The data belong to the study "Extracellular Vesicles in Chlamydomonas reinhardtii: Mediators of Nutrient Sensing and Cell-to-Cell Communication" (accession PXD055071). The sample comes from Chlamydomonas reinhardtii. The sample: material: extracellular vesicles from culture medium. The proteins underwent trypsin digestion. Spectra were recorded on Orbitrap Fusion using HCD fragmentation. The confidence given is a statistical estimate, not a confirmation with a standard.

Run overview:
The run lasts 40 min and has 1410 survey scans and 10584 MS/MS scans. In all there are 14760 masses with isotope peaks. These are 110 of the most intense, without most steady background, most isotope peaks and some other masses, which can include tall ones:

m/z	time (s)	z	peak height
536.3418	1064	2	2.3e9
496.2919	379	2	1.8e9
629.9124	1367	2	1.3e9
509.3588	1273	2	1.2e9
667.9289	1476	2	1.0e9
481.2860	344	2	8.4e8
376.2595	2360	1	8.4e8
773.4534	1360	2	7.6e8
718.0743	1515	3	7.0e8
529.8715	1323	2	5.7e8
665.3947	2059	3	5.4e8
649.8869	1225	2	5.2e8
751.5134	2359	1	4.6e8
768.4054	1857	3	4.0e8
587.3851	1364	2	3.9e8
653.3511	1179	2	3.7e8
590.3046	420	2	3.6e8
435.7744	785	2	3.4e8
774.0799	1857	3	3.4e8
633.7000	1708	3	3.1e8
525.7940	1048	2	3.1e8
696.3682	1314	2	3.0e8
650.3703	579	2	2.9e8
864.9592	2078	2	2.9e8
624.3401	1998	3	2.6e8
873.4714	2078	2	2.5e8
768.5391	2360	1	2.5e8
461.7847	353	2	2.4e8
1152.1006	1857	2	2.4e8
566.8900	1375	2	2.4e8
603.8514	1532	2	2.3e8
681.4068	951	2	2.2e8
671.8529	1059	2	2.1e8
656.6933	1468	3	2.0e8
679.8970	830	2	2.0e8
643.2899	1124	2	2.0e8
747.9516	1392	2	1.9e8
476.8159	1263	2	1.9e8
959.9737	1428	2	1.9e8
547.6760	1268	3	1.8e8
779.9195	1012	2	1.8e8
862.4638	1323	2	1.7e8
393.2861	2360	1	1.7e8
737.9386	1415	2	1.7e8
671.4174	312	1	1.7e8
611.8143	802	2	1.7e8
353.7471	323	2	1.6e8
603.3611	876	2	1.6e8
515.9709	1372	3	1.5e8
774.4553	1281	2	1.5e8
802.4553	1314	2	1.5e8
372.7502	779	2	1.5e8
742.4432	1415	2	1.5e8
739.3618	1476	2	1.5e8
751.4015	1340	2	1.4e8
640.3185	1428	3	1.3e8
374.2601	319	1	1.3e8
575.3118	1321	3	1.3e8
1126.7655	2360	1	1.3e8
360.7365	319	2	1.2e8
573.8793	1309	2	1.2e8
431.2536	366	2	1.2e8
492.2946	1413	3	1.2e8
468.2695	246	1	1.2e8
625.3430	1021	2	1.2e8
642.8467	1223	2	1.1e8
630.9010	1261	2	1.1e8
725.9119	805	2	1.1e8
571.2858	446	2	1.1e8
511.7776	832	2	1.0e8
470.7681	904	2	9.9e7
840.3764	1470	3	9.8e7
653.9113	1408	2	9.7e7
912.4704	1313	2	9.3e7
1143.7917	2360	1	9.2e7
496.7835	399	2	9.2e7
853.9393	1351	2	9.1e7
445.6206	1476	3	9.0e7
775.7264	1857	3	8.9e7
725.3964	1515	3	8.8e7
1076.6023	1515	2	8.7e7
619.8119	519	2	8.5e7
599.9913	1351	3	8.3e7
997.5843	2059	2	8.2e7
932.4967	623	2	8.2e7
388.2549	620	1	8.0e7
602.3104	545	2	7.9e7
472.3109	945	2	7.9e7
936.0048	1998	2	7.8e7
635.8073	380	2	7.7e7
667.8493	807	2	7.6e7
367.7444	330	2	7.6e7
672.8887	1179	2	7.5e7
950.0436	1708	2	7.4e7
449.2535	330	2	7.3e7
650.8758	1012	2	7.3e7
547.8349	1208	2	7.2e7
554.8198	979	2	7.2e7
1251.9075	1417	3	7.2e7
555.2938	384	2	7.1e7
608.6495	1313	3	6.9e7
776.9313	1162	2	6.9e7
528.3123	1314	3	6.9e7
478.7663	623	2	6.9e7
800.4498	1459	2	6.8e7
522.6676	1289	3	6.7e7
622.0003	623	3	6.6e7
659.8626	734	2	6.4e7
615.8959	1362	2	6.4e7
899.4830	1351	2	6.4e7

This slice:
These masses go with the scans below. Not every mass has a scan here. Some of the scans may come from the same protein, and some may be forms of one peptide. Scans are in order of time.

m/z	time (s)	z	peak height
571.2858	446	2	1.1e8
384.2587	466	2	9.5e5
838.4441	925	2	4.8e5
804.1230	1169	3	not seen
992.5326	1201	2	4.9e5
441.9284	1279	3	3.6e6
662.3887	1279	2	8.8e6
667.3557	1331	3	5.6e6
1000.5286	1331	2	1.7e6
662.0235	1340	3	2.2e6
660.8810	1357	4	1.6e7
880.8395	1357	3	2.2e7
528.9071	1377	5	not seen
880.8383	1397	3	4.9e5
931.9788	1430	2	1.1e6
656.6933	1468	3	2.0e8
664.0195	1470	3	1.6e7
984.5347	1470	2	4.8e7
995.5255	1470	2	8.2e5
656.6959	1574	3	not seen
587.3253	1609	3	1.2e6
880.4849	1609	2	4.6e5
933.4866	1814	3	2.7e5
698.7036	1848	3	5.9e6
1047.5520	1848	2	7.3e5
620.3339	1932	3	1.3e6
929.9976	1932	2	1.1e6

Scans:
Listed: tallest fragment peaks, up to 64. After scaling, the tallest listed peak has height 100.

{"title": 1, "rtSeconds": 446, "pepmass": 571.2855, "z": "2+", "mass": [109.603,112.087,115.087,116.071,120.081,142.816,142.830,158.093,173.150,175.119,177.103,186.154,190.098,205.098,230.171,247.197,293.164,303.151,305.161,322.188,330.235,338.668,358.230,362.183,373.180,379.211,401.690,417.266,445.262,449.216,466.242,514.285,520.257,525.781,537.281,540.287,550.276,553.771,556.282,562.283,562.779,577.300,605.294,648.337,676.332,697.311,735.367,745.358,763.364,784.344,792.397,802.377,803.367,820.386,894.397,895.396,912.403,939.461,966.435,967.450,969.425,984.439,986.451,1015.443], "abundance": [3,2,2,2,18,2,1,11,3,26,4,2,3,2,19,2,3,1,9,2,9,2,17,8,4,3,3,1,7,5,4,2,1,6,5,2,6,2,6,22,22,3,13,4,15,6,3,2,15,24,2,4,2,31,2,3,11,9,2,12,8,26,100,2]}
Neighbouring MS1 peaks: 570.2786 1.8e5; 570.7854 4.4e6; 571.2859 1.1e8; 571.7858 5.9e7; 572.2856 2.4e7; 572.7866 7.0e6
Top hit: [+229.1629]-QSC[+57.0215]ASGFR [0.99]
Protein: Pherophorin domain-containing protein (CHLRE_05g238650v5, A0A2K3DT03)
Assigned peaks: 820.386 (b6), 175.119 (y1), 784.344 (y7), 562.779 (prec-NH3²⁺), 562.283 (prec-H2O²⁺), 230.171 (intact tag), 120.081 (imm. F), 358.230 (b1), 676.332 (b4), 763.364 (b5), 605.294 (b3), 967.450 (b7), 158.093 (y1-NH3), 305.161 (y2-NH3), 939.461 (a7), 330.235 (a1), 362.183 (y3-NH3), 445.262 (b2), 697.311 (y6), 449.216 (y4-NH3), 537.281 (y5), 648.337 (a4), 177.103 (internal GF-CO), 466.242 (y4), 802.377 (b6-H2O), 577.300 (a3), 735.367 (a5), 379.211 (y3), 112.087 (imm. R-NH3), 205.098 (internal GF), 322.188 (y2), 745.358 (b5-H2O), 417.266 (a2), 520.257 (y5-NH3)

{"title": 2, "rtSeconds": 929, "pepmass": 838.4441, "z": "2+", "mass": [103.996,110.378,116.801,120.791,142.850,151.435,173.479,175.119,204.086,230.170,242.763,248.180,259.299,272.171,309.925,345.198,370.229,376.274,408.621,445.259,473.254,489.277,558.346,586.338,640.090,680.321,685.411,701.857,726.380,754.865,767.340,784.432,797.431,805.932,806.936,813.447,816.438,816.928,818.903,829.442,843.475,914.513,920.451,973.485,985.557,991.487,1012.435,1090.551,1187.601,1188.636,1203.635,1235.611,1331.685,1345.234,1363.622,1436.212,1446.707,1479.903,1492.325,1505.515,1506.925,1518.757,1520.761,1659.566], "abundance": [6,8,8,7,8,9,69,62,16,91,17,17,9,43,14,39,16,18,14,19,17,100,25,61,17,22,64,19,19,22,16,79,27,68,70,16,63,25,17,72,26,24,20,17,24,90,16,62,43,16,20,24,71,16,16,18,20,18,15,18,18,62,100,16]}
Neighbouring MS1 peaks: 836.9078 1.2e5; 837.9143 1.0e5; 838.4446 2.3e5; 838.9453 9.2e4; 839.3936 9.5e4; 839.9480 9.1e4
Top hit: [+229.1629]-DGALVASAASDNTVR [0.99]
Protein: Nephrocystin 3-like N-terminal domain-containing protein (CHLRE_12g512750v5, A0A2K3D2H6)
Assigned peaks: 489.277 (y4), 230.170 (intact tag), 991.487 (y10), 829.442 (prec-H2O²⁺), 1331.685 (y14), 685.411 (b5), 175.119 (y1), 1090.551 (y11), 586.338 (b4), 1187.601 (b11), 345.198 (b1), 843.475 (b7), 558.346 (a4), 914.513 (b8), 985.557 (b9), 920.451 (y9), 1203.635 (y12), 445.259 (a3), 473.254 (b3), 973.485 (y10-H2O)

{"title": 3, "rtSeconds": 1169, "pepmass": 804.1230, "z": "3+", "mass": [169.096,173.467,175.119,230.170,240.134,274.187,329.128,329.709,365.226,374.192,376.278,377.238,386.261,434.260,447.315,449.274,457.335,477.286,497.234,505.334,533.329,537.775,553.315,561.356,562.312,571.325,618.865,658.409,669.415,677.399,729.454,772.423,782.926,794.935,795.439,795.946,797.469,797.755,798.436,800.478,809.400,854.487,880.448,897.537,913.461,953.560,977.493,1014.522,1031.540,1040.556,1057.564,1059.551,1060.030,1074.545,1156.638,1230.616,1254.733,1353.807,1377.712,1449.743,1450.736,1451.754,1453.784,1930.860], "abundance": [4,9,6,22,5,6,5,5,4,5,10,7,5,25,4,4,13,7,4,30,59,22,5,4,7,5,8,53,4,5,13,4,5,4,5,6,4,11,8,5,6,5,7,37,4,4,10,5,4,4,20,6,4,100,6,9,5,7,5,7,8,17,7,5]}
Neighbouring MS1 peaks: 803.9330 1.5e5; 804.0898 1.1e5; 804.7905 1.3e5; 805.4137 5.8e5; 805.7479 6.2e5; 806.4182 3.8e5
Top hit: VK[+229.1629]PDQGVSTLVC[+57.0215]PAAPNAK[+229.1629] [0.99]
Protein: Hydroxyproline-rich cell wall protein (CHLRE_16g693500v5, A0A2K3CSG2)
Assigned peaks: 658.409 (y4), 897.537 (y7), 230.170 (intact tag), 1057.564 (y8), 457.335 (b2), 729.454 (y5), 376.278 (y1), 618.865 (b10-H2O²⁺), 798.436 (prec-NH3³⁺), 562.312 (b9-H2O²⁺), 477.286 (b7²⁺), 1353.807 (b11), 1156.638 (y9), 240.134 (internal PAA), 571.325 (b9²⁺), 1254.733 (b10), 854.487 (b6), 677.399 (b11²⁺), 800.478 (y6), 329.128 (internal C[+57.0215]PA), 329.709 (y4²⁺), 797.469 (b5), 1040.556 (y8-NH3), 953.560 (b7), 561.356 (y3), 449.274 (y7²⁺), 669.415 (b4), 365.226 (y5²⁺), 447.315 (y2), 497.234 (internal PDQGV)

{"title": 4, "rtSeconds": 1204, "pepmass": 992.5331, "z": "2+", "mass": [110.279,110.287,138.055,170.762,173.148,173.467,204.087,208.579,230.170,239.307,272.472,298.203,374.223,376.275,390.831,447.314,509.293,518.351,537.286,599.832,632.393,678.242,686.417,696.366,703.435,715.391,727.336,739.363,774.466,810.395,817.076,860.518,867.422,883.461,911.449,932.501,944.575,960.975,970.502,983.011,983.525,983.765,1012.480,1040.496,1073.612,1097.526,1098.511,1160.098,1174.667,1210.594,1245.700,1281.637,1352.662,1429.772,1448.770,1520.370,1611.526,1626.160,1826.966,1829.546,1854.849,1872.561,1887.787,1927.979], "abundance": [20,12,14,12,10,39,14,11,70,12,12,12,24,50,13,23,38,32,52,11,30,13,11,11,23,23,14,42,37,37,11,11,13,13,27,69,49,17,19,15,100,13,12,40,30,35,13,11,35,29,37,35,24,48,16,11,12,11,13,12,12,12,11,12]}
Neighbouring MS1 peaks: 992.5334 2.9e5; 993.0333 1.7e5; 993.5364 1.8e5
Top hit: [+229.1629]-GSYW[+15.9949]ATEGLAANAAK[+229.1629] [0.90]
Protein: Hydroxyproline-rich cell wall protein (CHLRE_16g693500v5, A0A2K3CSG2)
Assigned peaks: 983.525 (prec-H2O²⁺), 230.170 (intact tag), 537.286 (b3), 376.275 (y1), 944.575 (y8), 1429.772 (y12-H2O), 739.363 (b4), 1040.496 (b7), 509.293 (a3), 1245.700 (y11), 810.395 (b5), 774.466 (y6), 1097.526 (b8), 1174.667 (y10), 1281.637 (b10), 518.351 (y3), 1073.612 (y9), 632.393 (y4), 1210.594 (b9), 911.449 (b6), 1352.662 (b11), 374.223 (b2), 703.435 (y5), 715.391 (y12-H2O²⁺), 447.314 (y2)

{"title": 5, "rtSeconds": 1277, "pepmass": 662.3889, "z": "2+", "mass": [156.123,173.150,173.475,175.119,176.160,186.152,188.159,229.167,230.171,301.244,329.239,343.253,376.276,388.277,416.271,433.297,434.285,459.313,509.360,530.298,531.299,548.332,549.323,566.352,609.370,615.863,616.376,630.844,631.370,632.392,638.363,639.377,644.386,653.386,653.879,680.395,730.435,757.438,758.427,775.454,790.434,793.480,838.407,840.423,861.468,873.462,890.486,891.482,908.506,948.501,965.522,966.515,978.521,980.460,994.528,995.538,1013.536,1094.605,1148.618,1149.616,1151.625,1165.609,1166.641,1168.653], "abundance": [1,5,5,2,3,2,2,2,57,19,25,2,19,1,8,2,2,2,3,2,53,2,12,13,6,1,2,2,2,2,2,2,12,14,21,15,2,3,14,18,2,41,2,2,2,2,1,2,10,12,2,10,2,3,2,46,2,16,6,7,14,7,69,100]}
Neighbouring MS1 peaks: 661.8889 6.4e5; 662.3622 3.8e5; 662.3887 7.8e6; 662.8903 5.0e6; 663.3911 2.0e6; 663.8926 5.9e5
Top hit: [+229.1629]-VSDLNW[+3.9949]K[+229.1629] [0.90]
Protein: Pherophorin domain-containing protein (CHLRE_05g238650v5, A0A2K3DT03)
Assigned peaks: 230.171 (intact tag), 531.299 (b3), 995.538 (y6), 793.480 (y4), 329.239 (b1), 653.879 (prec-NH3²⁺), 376.276 (y1), 301.244 (a1), 680.395 (y3), 758.427 (b5), 653.386 (prec-H2O²⁺), 566.352 (y2), 549.323 (y2-NH3), 644.386 (b4), 948.501 (b6), 908.506 (y5), 416.271 (b2), 978.521 (y6-NH3), 730.435 (a5), 891.482 (y5-NH3), 388.277 (a2)

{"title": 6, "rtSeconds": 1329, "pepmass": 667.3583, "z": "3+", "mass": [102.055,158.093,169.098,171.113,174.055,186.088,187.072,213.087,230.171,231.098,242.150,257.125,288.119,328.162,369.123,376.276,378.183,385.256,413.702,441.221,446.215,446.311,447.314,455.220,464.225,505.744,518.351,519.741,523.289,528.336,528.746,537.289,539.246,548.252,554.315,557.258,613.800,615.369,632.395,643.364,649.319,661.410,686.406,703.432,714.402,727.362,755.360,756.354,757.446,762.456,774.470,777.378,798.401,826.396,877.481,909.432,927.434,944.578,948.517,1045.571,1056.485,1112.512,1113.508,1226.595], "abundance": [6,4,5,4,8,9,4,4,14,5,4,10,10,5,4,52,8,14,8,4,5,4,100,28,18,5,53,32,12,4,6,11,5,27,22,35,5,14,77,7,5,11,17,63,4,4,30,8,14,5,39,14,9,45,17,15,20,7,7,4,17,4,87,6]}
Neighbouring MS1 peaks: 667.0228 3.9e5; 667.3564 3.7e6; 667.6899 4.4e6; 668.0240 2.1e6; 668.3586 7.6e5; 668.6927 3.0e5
Against scan 4, this peptide measures about 16.00 Da heavier. Recurring here: scan 4's b3, y1, y2, y3, y4, y5, y6 and y8. Moved by the same mass: that scan's b4 to 755.360, b5 to 826.396, b7 to 1056.485, b8 to 1113.508, b9 to 1226.595.
Top hit: [+229.1629]-GSYW[+31.9898]ATEGLAANAAK[+229.1629] [0.90]
Protein: Hydroxyproline-rich cell wall protein (CHLRE_16g693500v5, A0A2K3CSG2)
Assigned peaks: 447.314 (y2), 1113.508 (b8), 632.395 (y4), 703.432 (y5), 518.351 (y3), 376.276 (y1), 826.396 (b5), 774.470 (y6), 755.360 (b4), 686.406 (y5-NH3), 1056.485 (b7), 909.432 (b6-H2O), 230.171 (intact tag), 757.446 (y6-NH3), 615.369 (y4-NH3), 537.289 (b3), 288.119 (internal TEG), 257.125 (internal AAN), 186.088 (internal AN), 798.401 (a5), 944.578 (y8), 1226.595 (b9), 102.055 (imm. E), 231.098 (internal TE), 328.162 (internal AANA), 242.150 (internal GLA), 213.087 (internal TE-H2O), 158.093 (internal AN-CO), 171.113 (internal GL), 187.072 (internal EG), 727.362 (a4)

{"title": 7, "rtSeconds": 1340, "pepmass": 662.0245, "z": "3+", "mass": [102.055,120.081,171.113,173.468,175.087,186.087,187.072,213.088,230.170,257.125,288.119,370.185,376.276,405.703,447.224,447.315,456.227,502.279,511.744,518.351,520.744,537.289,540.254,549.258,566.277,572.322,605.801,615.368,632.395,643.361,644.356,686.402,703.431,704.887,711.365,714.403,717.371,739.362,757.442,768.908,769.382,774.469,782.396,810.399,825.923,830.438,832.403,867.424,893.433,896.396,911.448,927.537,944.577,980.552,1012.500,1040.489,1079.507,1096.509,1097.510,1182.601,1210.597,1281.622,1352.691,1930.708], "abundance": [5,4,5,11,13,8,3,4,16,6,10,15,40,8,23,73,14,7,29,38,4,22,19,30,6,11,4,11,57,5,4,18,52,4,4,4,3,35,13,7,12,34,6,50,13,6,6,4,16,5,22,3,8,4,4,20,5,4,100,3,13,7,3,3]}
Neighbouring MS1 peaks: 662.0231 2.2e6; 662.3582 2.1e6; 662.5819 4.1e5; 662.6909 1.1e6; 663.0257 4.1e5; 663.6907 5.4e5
The same neutral mass as scan 4, in a different charge state, but 2 min later. Recurring here: that scan's b10, y1, y2, y3, y4, y5, y6 and y8.
Top hit: [+229.1629]-GSYW[+15.9949]ATEGLAANAAK[+229.1629] [0.90]
Protein: Hydroxyproline-rich cell wall protein (CHLRE_16g693500v5, A0A2K3CSG2)
Assigned peaks: 1097.510 (b8), 447.315 (y2), 632.395 (y4), 703.431 (y5), 810.399 (b5), 376.276 (y1), 518.351 (y3), 739.362 (b4), 774.469 (y6), 537.289 (b3), 911.448 (b6), 1040.489 (b7), 686.402 (y5-NH3), 893.433 (b6-H2O), 230.170 (intact tag), 757.442 (y6-NH3), 1210.597 (b9), 615.368 (y4-NH3), 288.119 (internal TEG), 944.577 (y8), 186.087 (internal AN), 1281.622 (b10), 257.125 (internal AAN), 102.055 (imm. E), 1079.507 (b8-H2O), 171.113 (internal GL), 711.365 (a4), 1012.500 (a7), 187.072 (internal EG), 1182.601 (a9)

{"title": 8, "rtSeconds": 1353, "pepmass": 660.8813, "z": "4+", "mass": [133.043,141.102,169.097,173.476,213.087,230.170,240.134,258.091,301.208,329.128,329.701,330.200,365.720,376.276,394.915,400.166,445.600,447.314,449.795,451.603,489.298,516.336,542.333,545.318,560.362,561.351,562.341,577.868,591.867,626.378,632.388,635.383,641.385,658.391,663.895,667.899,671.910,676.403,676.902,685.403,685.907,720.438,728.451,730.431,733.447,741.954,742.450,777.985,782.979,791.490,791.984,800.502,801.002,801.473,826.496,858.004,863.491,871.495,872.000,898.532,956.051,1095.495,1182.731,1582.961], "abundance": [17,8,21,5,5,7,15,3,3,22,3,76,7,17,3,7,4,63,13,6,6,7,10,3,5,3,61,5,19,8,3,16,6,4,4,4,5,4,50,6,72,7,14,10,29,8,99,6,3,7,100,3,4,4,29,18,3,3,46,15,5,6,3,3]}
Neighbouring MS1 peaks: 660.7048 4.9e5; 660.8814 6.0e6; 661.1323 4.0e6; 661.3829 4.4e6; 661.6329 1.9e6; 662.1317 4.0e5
Top hit: [+229.1629]-VK[+229.1629]PDQGVSTLVC[+57.0215]PAAPN[+0.9840]AK[+229.1629] [0.99]
Protein: Hydroxyproline-rich cell wall protein (CHLRE_16g693500v5, A0A2K3CSG2)
Assigned peaks: 791.984 (b11²⁺), 742.450 (b10²⁺), 330.200 (y4²⁺), 685.907 (b9²⁺), 447.314 (y2), 562.341 (y3), 676.902 (b9-H2O²⁺), 872.000 (b12²⁺), 733.447 (b10-H2O²⁺), 329.128 (internal C[+57.0215]PA), 169.097 (internal PA), 591.867 (b7²⁺), 376.276 (y1), 133.043 (imm. C(cam)), 635.383 (b8²⁺), 240.134 (internal PAA), 449.795 (b4²⁺), 730.431 (y5), 542.333 (b6²⁺), 141.102 (internal PA-CO), 626.378 (b8-H2O²⁺), 230.170 (intact tag), 365.720 (y5²⁺), 400.166 (internal C[+57.0215]PAA), 641.385 (y4-H2O), 213.087 (internal PD), 956.051 (b14²⁺), 801.473 (y6), 545.318 (y3-NH3), 1182.731 (b7), 782.979 (b11-H2O²⁺), 258.091 (internal C[+57.0215]P), 863.491 (b12-NH3²⁺), 1582.961 (b11)

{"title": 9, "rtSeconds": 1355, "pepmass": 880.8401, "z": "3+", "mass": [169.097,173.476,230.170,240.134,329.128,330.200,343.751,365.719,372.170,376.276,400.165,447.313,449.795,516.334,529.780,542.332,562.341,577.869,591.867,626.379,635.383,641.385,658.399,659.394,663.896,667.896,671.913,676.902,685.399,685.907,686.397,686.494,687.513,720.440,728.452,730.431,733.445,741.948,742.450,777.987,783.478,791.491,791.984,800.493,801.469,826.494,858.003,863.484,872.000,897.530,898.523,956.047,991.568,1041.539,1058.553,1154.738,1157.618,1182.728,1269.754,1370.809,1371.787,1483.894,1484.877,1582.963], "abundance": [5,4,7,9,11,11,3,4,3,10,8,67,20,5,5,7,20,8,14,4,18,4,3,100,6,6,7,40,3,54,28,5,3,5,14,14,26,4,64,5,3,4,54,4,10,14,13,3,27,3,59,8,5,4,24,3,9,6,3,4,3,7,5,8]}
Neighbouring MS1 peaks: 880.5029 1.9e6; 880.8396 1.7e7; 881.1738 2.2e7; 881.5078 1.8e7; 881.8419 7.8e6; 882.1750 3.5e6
Same neutral mass as scan 8, at another charge and at about the same time. Shared peaks include scan 8's b14²⁺, y1, y2, y3, y4²⁺, y5, y5²⁺ and y6.
Top hit: [+229.1629]-VK[+229.1629]PDQGVSTLVC[+57.0215]PAAPN[+0.9840]AK[+229.1629] [0.99]
Protein: Hydroxyproline-rich cell wall protein (CHLRE_16g693500v5, A0A2K3CSG2)
Assigned peaks: 659.394 (y4), 447.313 (y2), 742.450 (b10²⁺), 898.523 (y7), 685.907 (b9²⁺), 791.984 (b11²⁺), 676.902 (b9-H2O²⁺), 872.000 (b12²⁺), 733.445 (b10-H2O²⁺), 1058.553 (y8), 449.795 (b4²⁺), 562.341 (y3), 635.383 (b8²⁺), 591.867 (b7²⁺), 730.431 (y5), 330.200 (y4²⁺), 329.128 (internal C[+57.0215]PA), 801.469 (y6), 376.276 (y1), 240.134 (internal PAA), 1157.618 (y9), 1582.963 (b11), 400.165 (internal C[+57.0215]PAA), 956.047 (b14²⁺), 1483.894 (b10), 230.170 (intact tag), 542.332 (b6²⁺), 1182.728 (b7), 169.097 (internal PA), 686.494 (b2), 529.780 (y8²⁺), 991.568 (b15²⁺), 1370.809 (b9), 626.379 (b8-H2O²⁺), 641.385 (y4-H2O), 365.719 (y5²⁺), 1269.754 (b8), 783.478 (b11-NH3²⁺), 343.751 (b2²⁺), 1154.738 (a7), 863.484 (b12-NH3²⁺)

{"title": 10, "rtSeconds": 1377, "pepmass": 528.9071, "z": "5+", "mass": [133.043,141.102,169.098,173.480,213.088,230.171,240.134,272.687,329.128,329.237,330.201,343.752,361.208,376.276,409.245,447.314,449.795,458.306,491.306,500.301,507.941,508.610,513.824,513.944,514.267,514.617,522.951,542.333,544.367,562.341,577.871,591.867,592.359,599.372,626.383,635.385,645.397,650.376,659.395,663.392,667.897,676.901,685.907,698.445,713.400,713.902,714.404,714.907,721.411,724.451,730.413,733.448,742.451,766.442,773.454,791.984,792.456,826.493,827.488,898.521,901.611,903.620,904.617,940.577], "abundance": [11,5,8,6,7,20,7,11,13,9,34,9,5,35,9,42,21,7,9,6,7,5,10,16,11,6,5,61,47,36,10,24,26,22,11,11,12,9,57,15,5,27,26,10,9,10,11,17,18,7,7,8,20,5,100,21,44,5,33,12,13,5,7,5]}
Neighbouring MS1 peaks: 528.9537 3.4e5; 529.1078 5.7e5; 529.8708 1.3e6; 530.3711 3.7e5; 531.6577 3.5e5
Same neutral mass as scan 9, at another charge and at about the same time. Recurring here: scan 9's b10²⁺, b11²⁺, y1, y2, y3, y4, y4²⁺ and y7.
Top hit: [+229.1629]-VK[+229.1629]PDQGVSTLVC[+57.0215]PAAPN[+0.9840]AK[+229.1629] [0.99]
Protein: Hydroxyproline-rich cell wall protein (CHLRE_16g693500v5, A0A2K3CSG2)
Assigned peaks: 542.333 (b6²⁺), 659.395 (y4), 447.314 (y2), 562.341 (y3), 376.276 (y1), 330.201 (y4²⁺), 676.901 (b9-H2O²⁺), 685.907 (b9²⁺), 591.867 (b7²⁺), 449.795 (b4²⁺), 791.984 (b11²⁺), 742.451 (b10²⁺), 230.171 (intact tag), 329.128 (internal C[+57.0215]PA), 898.521 (y7), 133.043 (imm. C(cam)), 626.383 (b8-H2O²⁺), 635.385 (b8²⁺), 513.824 (b5²⁺), 343.752 (b2²⁺), 713.400 (y5-NH3), 329.237 (b1), 169.098 (internal PA), 733.448 (b10-H2O²⁺), 213.088 (internal PD), 240.134 (internal PAA), 141.102 (internal PA-CO)

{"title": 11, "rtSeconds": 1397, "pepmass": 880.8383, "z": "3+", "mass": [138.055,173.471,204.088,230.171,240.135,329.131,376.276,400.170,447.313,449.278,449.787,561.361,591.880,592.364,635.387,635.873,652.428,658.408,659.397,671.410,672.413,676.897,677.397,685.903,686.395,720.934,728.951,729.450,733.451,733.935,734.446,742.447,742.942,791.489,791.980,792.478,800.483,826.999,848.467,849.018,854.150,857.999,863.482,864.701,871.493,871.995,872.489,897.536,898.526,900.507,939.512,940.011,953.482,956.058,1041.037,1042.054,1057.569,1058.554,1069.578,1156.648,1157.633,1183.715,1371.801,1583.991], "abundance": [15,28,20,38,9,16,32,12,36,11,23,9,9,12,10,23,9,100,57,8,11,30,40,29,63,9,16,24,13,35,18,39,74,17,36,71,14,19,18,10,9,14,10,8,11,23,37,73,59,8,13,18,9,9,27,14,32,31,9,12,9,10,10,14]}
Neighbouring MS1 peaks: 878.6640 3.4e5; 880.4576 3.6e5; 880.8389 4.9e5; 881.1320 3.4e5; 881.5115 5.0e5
Same neutral mass as scan 8, at another charge. A modification may sit on another residue here, which would move the fragments between the two sites. The peaks in common include scan 8's b4²⁺, y1 and y2.
Top hit: [+229.1629]-VK[+229.1629]PDQ[+0.9840]GVSTLVC[+57.0215]PAAPNAK[+229.1629] [0.95]
Protein: Hydroxyproline-rich cell wall protein (CHLRE_16g693500v5, A0A2K3CSG2)
Assigned peaks: 658.408 (y4), 742.942 (b10²⁺), 897.536 (y7), 792.478 (b11²⁺), 686.395 (b9²⁺), 677.397 (b9-H2O²⁺), 230.171 (intact tag), 872.489 (b12²⁺), 447.313 (y2), 733.935 (b10-H2O²⁺), 1057.569 (y8), 376.276 (y1), 729.450 (y5), 449.787 (b4²⁺), 635.873 (b8²⁺), 329.131 (internal C[+57.0215]PA), 800.483 (y6), 592.364 (b7²⁺), 1156.648 (y9), 449.278 (y7²⁺), 1183.715 (b7), 863.482 (b12-H2O²⁺), 1371.801 (b9), 561.361 (y3), 240.135 (internal PAA)

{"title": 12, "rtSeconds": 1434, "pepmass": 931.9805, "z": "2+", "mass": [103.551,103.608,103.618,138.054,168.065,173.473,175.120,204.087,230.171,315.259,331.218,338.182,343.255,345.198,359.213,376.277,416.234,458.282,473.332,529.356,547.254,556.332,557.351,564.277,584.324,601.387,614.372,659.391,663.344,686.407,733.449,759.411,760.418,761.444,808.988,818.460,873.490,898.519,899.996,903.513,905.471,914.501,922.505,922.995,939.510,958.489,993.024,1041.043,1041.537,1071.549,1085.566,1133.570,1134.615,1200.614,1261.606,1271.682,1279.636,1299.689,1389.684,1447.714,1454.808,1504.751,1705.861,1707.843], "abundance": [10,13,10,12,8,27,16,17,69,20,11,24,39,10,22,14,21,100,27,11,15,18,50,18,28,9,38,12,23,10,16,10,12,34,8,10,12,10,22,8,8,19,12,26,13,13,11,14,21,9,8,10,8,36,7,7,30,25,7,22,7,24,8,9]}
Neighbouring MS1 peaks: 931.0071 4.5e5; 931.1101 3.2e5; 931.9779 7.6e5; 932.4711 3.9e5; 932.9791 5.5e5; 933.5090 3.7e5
Top hit: [+229.1629]-EGPAPYNLEVPEYR [0.99]
Protein: Cytochrome b-c1 complex subunit Rieske, mitochondrial (risp, Q8HEB4)
Assigned peaks: 230.171 (intact tag), 1200.614 (b9), 1279.636 (y10), 584.324 (b4), 1299.689 (b10), 1504.751 (y13), 338.182 (y2), 663.344 (y5), 1447.714 (y12), 359.213 (b1), 416.234 (b2), 564.277 (y4), 556.332 (a4), 175.120 (y1), 547.254 (y4-NH3), 958.489 (b7), 331.218 (a1), 1071.549 (b8), 905.471 (y7), 1261.606 (y10-H2O), 1271.682 (a10)

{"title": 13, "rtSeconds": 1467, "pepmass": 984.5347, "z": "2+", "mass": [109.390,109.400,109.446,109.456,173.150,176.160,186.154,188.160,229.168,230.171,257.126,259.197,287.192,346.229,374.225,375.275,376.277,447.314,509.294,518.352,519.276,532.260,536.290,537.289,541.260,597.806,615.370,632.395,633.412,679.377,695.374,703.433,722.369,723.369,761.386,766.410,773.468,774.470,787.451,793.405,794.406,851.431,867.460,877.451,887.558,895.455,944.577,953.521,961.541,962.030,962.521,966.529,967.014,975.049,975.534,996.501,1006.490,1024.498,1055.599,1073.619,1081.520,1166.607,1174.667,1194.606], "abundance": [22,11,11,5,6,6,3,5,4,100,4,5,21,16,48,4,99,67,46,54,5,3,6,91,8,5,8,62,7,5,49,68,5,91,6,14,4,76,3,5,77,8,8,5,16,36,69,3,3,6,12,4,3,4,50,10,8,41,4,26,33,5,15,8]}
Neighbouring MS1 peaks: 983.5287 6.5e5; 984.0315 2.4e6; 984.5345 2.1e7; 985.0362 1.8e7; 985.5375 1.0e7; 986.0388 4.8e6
Relative to scan 4, the neutral mass is about 16.00 Da lighter. The peaks in common include that scan's y2, y3, y4, y5, y6, y8, y9 and y10. Moved by the same mass: that scan's b4 to 723.369, b5 to 794.406, b6 to 895.455, b7 to 1024.498, b8 to 1081.520.
Top hit: [+229.1629]-GSYWATEGLAANAAK[+229.1629] [0.99]
Protein: Hydroxyproline-rich cell wall protein (CHLRE_16g693500v5, A0A2K3CSG2)
Assigned peaks: 230.171 (intact tag), 376.277 (y1), 537.289 (b3), 723.369 (b4), 794.406 (b5), 774.470 (y6), 944.577 (y8), 703.433 (y5), 447.314 (y2), 632.395 (y4), 518.352 (y3), 975.534 (prec-H2O²⁺), 695.374 (a4), 374.225 (b2), 509.294 (a3), 1024.498 (b7), 895.455 (b6), 1081.520 (b8), 1073.619 (y9), 287.192 (b1), 346.229 (a2), 887.558 (y7), 1174.667 (y10), 766.410 (a5), 996.501 (a7), 615.370 (y4-NH3), 867.460 (a6), 1194.606 (b9), 1006.490 (b7-H2O), 259.197 (a1), 519.276 (b3-H2O), 877.451 (b6-H2O), 1166.607 (a9), 257.126 (internal AAN), 1055.599 (y9-H2O)

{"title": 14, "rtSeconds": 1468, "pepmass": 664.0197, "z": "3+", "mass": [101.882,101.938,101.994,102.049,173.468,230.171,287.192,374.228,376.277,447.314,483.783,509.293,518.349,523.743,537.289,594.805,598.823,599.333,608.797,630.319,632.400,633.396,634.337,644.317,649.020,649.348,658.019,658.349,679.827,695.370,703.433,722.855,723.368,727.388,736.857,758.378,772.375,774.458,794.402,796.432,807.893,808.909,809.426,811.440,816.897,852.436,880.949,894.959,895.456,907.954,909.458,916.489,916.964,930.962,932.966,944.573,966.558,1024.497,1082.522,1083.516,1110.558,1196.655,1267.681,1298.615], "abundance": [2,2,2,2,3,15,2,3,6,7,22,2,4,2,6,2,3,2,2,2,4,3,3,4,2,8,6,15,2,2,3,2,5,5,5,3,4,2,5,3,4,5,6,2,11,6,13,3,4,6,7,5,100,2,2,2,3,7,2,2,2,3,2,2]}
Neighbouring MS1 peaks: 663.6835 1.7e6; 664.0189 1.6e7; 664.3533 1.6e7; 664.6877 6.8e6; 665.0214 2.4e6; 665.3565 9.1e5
Top hit: no reliable match

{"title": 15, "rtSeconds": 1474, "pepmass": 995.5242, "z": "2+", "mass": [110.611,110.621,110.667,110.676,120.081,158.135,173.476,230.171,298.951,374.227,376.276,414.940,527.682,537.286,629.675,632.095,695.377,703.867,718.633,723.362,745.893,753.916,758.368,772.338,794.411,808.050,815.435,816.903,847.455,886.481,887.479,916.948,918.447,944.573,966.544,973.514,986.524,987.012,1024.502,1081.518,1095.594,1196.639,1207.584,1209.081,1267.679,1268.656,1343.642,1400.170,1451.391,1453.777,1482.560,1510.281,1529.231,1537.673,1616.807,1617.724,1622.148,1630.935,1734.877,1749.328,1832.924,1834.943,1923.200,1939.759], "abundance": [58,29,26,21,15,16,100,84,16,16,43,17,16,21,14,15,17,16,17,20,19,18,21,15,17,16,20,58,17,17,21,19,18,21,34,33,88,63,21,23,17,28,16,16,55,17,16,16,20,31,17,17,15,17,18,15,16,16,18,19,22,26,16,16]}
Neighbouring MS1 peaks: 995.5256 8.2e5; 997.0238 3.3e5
Top hit: none found

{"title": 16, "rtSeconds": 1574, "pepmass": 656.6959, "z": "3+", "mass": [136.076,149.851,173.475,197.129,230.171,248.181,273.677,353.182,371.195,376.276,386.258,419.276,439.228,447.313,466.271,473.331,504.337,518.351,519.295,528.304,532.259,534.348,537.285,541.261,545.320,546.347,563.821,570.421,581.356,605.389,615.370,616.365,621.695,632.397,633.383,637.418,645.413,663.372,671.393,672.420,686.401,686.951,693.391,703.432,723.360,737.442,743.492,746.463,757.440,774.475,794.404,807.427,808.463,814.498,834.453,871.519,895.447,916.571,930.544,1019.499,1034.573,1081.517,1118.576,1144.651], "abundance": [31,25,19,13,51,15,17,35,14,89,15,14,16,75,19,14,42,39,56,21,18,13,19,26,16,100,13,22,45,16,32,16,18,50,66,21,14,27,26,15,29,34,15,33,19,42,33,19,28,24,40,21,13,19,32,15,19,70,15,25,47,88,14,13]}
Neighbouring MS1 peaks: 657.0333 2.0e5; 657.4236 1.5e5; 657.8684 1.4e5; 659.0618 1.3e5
The same neutral mass as scan 13, at another charge, but 2 min later. Shared peaks include scan 13's b6, b8, y1, y2, y3, y4, y5 and y6.
Top hit: [+229.1629]-GSYWATEGLAANAAK[+229.1629] [0.90]
Protein: Hydroxyproline-rich cell wall protein (CHLRE_16g693500v5, A0A2K3CSG2)
Assigned peaks: 376.276 (y1), 1081.517 (b8), 447.313 (y2), 230.171 (intact tag), 632.397 (y4), 794.404 (b5), 518.351 (y3), 703.432 (y5), 615.370 (y4-NH3), 136.076 (imm. Y), 686.401 (y5-NH3), 757.440 (y6-NH3), 774.475 (y6), 528.304 (y9-H2O²⁺), 895.447 (b6), 537.285 (b3), 723.360 (b4), 371.195 (internal EGLA)

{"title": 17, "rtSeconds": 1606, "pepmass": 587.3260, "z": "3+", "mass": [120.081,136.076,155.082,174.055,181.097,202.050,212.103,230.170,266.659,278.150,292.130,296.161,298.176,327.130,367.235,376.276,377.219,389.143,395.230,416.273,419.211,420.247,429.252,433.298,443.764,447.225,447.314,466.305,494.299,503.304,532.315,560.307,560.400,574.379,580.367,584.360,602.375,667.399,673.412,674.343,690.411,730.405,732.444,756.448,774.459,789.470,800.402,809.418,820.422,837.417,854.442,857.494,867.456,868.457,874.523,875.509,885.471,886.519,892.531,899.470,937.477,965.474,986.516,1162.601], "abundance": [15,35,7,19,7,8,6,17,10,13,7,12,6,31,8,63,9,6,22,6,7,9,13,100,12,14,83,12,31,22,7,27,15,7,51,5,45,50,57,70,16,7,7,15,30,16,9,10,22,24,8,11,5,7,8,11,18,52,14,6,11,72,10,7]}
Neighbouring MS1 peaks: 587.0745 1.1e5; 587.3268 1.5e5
Top hit: [+229.1629]-SVSVATTW[+31.9898]SFGK[+229.1629] [0.90]
Protein: Hydroxyproline-rich cell wall protein (CHLRE_16g693500v5, A0A2K3CSG2)
Assigned peaks: 433.298 (y2), 376.276 (y1), 673.412 (b5), 580.367 (y3), 667.399 (y4), 602.375 (b4), 774.459 (b6), 503.304 (b3), 885.471 (y5), 230.170 (intact tag), 756.448 (b6-H2O), 120.081 (imm. F), 857.494 (b7-H2O), 875.509 (b7), 986.516 (y6), 292.130 (internal SFG), 574.379 (a4), 1162.601 (b9-H2O), 416.273 (b2), 867.456 (y5-H2O), 584.360 (b4-H2O)

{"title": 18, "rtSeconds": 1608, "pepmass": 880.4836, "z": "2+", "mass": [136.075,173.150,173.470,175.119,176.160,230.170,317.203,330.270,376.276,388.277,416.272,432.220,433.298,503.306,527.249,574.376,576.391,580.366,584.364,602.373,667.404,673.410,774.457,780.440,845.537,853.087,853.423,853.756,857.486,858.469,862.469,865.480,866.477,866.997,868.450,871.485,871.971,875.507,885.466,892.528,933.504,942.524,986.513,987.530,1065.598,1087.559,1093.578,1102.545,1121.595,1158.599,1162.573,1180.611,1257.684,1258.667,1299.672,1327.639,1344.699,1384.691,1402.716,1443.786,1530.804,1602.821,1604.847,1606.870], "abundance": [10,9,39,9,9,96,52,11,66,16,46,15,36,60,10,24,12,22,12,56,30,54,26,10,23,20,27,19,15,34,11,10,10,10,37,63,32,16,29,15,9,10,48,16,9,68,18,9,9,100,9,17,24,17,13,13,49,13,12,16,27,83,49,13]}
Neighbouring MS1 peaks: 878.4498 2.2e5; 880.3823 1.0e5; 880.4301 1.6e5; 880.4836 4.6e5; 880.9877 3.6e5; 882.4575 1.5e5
Same neutral mass as scan 17, in a different charge state and at about the same time. Shared peaks include scan 17's b6, b7, y1, y2, y3, y4, y5 and y6.
Top hit: [+229.1629]-SVSVATTW[+31.9898]SFGK[+229.1629] [0.90]
Protein: Hydroxyproline-rich cell wall protein (CHLRE_16g693500v5, A0A2K3CSG2)
Assigned peaks: 1158.599 (y8), 230.170 (intact tag), 1087.559 (y7), 376.276 (y1), 871.485 (prec-H2O²⁺), 503.306 (b3), 602.373 (b4), 673.410 (b5), 317.203 (b1), 1344.699 (y10), 986.513 (y6), 416.272 (b2), 868.450 (y5-NH3), 433.298 (y2), 871.971 (prec-NH3²⁺), 667.404 (y4), 885.466 (y5), 774.457 (b6), 1257.684 (y9), 574.376 (a4), 580.366 (y3), 1093.578 (b8), 1180.611 (b9), 875.507 (b7), 388.277 (a2), 1443.786 (y11), 857.486 (b7-H2O), 1384.691 (b11), 584.364 (b4-H2O)

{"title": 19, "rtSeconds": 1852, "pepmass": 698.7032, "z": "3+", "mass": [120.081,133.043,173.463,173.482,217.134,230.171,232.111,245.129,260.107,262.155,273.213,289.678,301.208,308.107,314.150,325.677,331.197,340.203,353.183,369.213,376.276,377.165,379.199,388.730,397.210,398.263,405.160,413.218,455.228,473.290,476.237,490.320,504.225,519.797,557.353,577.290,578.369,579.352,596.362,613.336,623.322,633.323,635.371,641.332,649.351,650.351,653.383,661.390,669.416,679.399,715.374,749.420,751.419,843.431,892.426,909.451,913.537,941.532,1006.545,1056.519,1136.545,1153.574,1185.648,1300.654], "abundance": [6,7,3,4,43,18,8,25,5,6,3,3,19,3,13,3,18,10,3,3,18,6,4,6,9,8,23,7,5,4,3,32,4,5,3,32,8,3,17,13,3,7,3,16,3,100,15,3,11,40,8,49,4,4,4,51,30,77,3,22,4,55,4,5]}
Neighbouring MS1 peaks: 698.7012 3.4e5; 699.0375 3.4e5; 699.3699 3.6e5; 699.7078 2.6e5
Top hit: [+229.1629]-APPTTPFPFC[+57.0215]VC[+57.0215]NK[+229.1629] [0.99]
Protein: Pherophorin domain-containing protein (CHLRE_05g238650v5, A0A2K3DT03)
Assigned peaks: 650.351 (y3), 941.532 (b7), 1153.574 (y7), 909.451 (y5), 749.420 (y4), 217.134 (internal PF-CO), 679.399 (b5-H2O), 490.320 (y2), 577.290 (y7²⁺), 913.537 (a7), 245.129 (internal PF), 405.160 (internal PFC[+57.0215]), 1056.519 (y6), 301.208 (b1), 230.171 (intact tag), 376.276 (y1), 596.362 (b4), 641.332 (internal PPTTPF), 397.210 (internal PPTT), 232.111 (internal C[+57.0215]V-CO), 398.263 (b2), 633.323 (y3-NH3), 133.043 (imm. C(cam)), 120.081 (imm. F), 260.107 (internal C[+57.0215]V), 455.228 (y5²⁺), 1185.648 (b9), 504.225 (internal PFC[+57.0215]V), 473.290 (y2-NH3), 1136.545 (y7-NH3), 892.426 (y5-NH3), 325.677 (y3²⁺), 273.213 (a1), 308.107 (internal FC[+57.0215])

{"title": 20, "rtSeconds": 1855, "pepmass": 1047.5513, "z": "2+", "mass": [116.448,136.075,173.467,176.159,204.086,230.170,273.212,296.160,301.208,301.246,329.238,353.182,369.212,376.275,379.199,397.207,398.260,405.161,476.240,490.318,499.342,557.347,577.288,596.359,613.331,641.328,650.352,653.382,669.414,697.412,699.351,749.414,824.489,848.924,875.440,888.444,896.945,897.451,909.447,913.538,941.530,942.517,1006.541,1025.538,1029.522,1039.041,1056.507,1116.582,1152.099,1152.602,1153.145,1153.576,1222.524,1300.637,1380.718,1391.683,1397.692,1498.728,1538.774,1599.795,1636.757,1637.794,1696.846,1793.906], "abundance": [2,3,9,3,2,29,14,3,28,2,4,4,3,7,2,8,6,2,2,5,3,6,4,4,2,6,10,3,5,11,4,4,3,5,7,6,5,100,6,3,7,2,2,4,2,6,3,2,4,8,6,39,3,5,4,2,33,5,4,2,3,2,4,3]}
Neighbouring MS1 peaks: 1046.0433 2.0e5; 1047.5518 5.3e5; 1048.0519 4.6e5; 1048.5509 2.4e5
The same neutral mass as scan 19, in a different charge state and at about the same time. Recurring here: scan 19's y1, y2, y3, y4, y5, y6, y7 and y7²⁺.
Top hit: [+229.1629]-APPTTPFPFC[+57.0215]VC[+57.0215]NK[+229.1629] [0.99]
Protein: Pherophorin domain-containing protein (CHLRE_05g238650v5, A0A2K3DT03)
Assigned peaks: 897.451 (y13²⁺), 1153.576 (y7), 1397.692 (y9), 230.170 (intact tag), 301.208 (b1), 273.212 (a1), 697.412 (b5), 650.352 (y3), 397.207 (internal PPTT), 941.530 (b7), 376.275 (y1), 909.447 (y5), 1039.041 (prec-NH3²⁺), 888.444 (y13-H2O²⁺), 641.328 (internal PPTTPF), 398.260 (b2), 1300.637 (y8), 490.318 (y2), 1498.728 (y10), 669.414 (a5), 848.924 (y12²⁺), 749.414 (y4), 699.351 (y9²⁺), 577.288 (y7²⁺), 1696.846 (y12), 596.359 (b4), 1793.906 (y13), 913.538 (a7), 296.160 (internal PPT), 1056.507 (y6), 1599.795 (y11), 405.161 (internal PFC[+57.0215])

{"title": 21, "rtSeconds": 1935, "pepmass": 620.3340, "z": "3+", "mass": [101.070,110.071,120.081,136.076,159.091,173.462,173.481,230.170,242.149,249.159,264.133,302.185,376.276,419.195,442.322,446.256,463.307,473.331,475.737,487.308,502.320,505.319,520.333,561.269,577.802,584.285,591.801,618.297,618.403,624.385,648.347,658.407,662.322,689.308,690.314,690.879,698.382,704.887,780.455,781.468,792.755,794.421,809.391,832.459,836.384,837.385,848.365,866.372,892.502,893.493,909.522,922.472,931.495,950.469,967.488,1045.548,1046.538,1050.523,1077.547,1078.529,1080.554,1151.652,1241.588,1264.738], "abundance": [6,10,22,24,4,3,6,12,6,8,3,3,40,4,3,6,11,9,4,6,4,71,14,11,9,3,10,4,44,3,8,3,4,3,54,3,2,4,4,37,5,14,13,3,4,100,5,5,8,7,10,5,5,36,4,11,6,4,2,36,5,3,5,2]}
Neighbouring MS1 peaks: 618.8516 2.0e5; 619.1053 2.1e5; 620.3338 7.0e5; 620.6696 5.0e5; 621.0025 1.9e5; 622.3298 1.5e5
Top hit: [+229.1629]-SEDEFLQYIEK[+229.1629] [0.99]
Protein: Methyltransferase FkbM domain-containing protein (CHLRE_09g386756v5, A0A2K3DCH6)
Assigned peaks: 837.385 (b5), 505.319 (y2), 690.314 (b4), 618.403 (y3), 376.276 (y1), 781.468 (y4), 950.469 (b6), 1078.529 (b7), 136.076 (imm. Y), 120.081 (imm. F), 809.391 (a5), 230.170 (intact tag), 561.269 (b3), 909.522 (y5), 892.502 (y5-NH3), 242.149 (internal LQ), 101.070 (imm. Q), 487.308 (y2-H2O), 922.472 (a6), 1241.588 (b8), 662.322 (a4)

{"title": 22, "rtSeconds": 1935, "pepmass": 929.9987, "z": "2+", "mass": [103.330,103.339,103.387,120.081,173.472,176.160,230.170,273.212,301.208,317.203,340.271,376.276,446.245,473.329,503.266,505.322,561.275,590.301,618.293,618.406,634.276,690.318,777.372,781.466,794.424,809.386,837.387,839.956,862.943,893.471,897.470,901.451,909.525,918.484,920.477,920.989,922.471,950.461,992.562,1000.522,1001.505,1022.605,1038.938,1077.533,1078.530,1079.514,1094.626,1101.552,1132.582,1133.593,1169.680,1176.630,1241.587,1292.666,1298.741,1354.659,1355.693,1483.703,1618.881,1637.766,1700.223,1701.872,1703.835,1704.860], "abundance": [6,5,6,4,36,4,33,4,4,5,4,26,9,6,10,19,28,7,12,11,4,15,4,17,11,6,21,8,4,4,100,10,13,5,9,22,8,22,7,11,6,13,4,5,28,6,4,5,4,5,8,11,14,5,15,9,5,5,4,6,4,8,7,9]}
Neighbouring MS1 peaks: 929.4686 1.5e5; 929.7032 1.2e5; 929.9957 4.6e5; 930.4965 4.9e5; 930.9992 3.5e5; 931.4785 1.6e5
The same neutral mass as scan 21, at another charge and at about the same time. The peaks in common include that scan's b6, b7, b8, y1, y2, y3, y4 and y5.
Top hit: [+229.1629]-SEDEFLQYIEK[+229.1629] [0.99]
Protein: Methyltransferase FkbM domain-containing protein (CHLRE_09g386756v5, A0A2K3DCH6)
Assigned peaks: 230.170 (intact tag), 1078.530 (b7), 561.275 (b3), 376.276 (y1), 920.989 (prec-H2O²⁺), 950.461 (b6), 837.387 (b5), 505.322 (y2), 781.466 (y4), 1298.741 (y8), 690.318 (b4), 1241.587 (b8), 909.525 (y5), 1022.605 (y6), 618.406 (y3), 1354.659 (b9), 446.245 (b2), 922.471 (a6), 1169.680 (y7), 809.386 (a5), 317.203 (b1), 1483.703 (b10), 120.081 (imm. F)

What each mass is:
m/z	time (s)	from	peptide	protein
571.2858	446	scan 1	[+229.1629]-QSC[+57.0215]ASGFR	Pherophorin domain-containing protein (A0A2K3DT03)
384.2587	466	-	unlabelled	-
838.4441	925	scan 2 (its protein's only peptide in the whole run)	[+229.1629]-DGALVASAASDNTVR	Nephrocystin 3-like N-terminal domain-containing protein (A0A2K3D2H6) (rests on one peptide)
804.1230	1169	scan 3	VK[+229.1629]PDQGVSTLVC[+57.0215]PAAPNAK[+229.1629]	Hydroxyproline-rich cell wall protein (A0A2K3CSG2)
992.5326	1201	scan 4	[+229.1629]-GSYW[+15.9949]ATEGLAANAAK[+229.1629]	Hydroxyproline-rich cell wall protein (A0A2K3CSG2)
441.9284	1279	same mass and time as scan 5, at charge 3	[+229.1629]-VSDLNW[+3.9949]K[+229.1629]	Pherophorin domain-containing protein (A0A2K3DT03)
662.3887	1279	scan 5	[+229.1629]-VSDLNW[+3.9949]K[+229.1629]	Pherophorin domain-containing protein (A0A2K3DT03)
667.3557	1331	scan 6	[+229.1629]-GSYW[+31.9898]ATEGLAANAAK[+229.1629]	Hydroxyproline-rich cell wall protein (A0A2K3CSG2)
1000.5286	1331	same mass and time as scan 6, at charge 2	[+229.1629]-GSYW[+31.9898]ATEGLAANAAK[+229.1629]	Hydroxyproline-rich cell wall protein (A0A2K3CSG2)
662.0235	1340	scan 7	[+229.1629]-GSYW[+15.9949]ATEGLAANAAK[+229.1629]	Hydroxyproline-rich cell wall protein (A0A2K3CSG2)
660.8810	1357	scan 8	[+229.1629]-VK[+229.1629]PDQGVSTLVC[+57.0215]PAAPN[+0.9840]AK[+229.1629]	Hydroxyproline-rich cell wall protein (A0A2K3CSG2)
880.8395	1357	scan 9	[+229.1629]-VK[+229.1629]PDQGVSTLVC[+57.0215]PAAPN[+0.9840]AK[+229.1629]	Hydroxyproline-rich cell wall protein (A0A2K3CSG2)
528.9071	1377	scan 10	[+229.1629]-VK[+229.1629]PDQGVSTLVC[+57.0215]PAAPN[+0.9840]AK[+229.1629]	Hydroxyproline-rich cell wall protein (A0A2K3CSG2)
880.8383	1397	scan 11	[+229.1629]-VK[+229.1629]PDQ[+0.9840]GVSTLVC[+57.0215]PAAPNAK[+229.1629]	Hydroxyproline-rich cell wall protein (A0A2K3CSG2)
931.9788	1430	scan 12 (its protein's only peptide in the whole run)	[+229.1629]-EGPAPYNLEVPEYR	risp (rests on one peptide)
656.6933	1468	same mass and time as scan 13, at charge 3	[+229.1629]-GSYWATEGLAANAAK[+229.1629]	Hydroxyproline-rich cell wall protein (A0A2K3CSG2)
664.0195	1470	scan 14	unlabelled	-
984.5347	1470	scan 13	[+229.1629]-GSYWATEGLAANAAK[+229.1629]	Hydroxyproline-rich cell wall protein (A0A2K3CSG2)
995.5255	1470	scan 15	unlabelled	-
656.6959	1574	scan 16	[+229.1629]-GSYWATEGLAANAAK[+229.1629]	Hydroxyproline-rich cell wall protein (A0A2K3CSG2)
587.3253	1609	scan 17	[+229.1629]-SVSVATTW[+31.9898]SFGK[+229.1629]	Hydroxyproline-rich cell wall protein (A0A2K3CSG2)
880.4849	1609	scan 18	[+229.1629]-SVSVATTW[+31.9898]SFGK[+229.1629]	Hydroxyproline-rich cell wall protein (A0A2K3CSG2)
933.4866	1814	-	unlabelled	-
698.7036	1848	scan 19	[+229.1629]-APPTTPFPFC[+57.0215]VC[+57.0215]NK[+229.1629]	Pherophorin domain-containing protein (A0A2K3DT03)
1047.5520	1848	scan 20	[+229.1629]-APPTTPFPFC[+57.0215]VC[+57.0215]NK[+229.1629]	Pherophorin domain-containing protein (A0A2K3DT03)
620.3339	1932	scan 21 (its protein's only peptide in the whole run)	[+229.1629]-SEDEFLQYIEK[+229.1629]	Methyltransferase FkbM domain-containing protein (A0A2K3DCH6) (rests on one peptide)
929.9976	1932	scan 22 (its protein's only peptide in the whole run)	[+229.1629]-SEDEFLQYIEK[+229.1629]	Methyltransferase FkbM domain-containing protein (A0A2K3DCH6) (rests on one peptide)

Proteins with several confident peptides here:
- Scans 1, 5, 19 and 20: 3 peptides of Pherophorin domain-containing protein (CHLRE_05g238650v5, A0A2K3DT03). These scans cover residues 99-106, 403-416 and 502-508 of its 558 residues.
- Scans 3, 4, 6, 7, 8, 9, 10, 11, 13, 16, 17 and 18: 3 peptides of Hydroxyproline-rich cell wall protein (CHLRE_16g693500v5, A0A2K3CSG2). These scans cover residues 79-93, 163-181 and 194-205 of its 421 residues.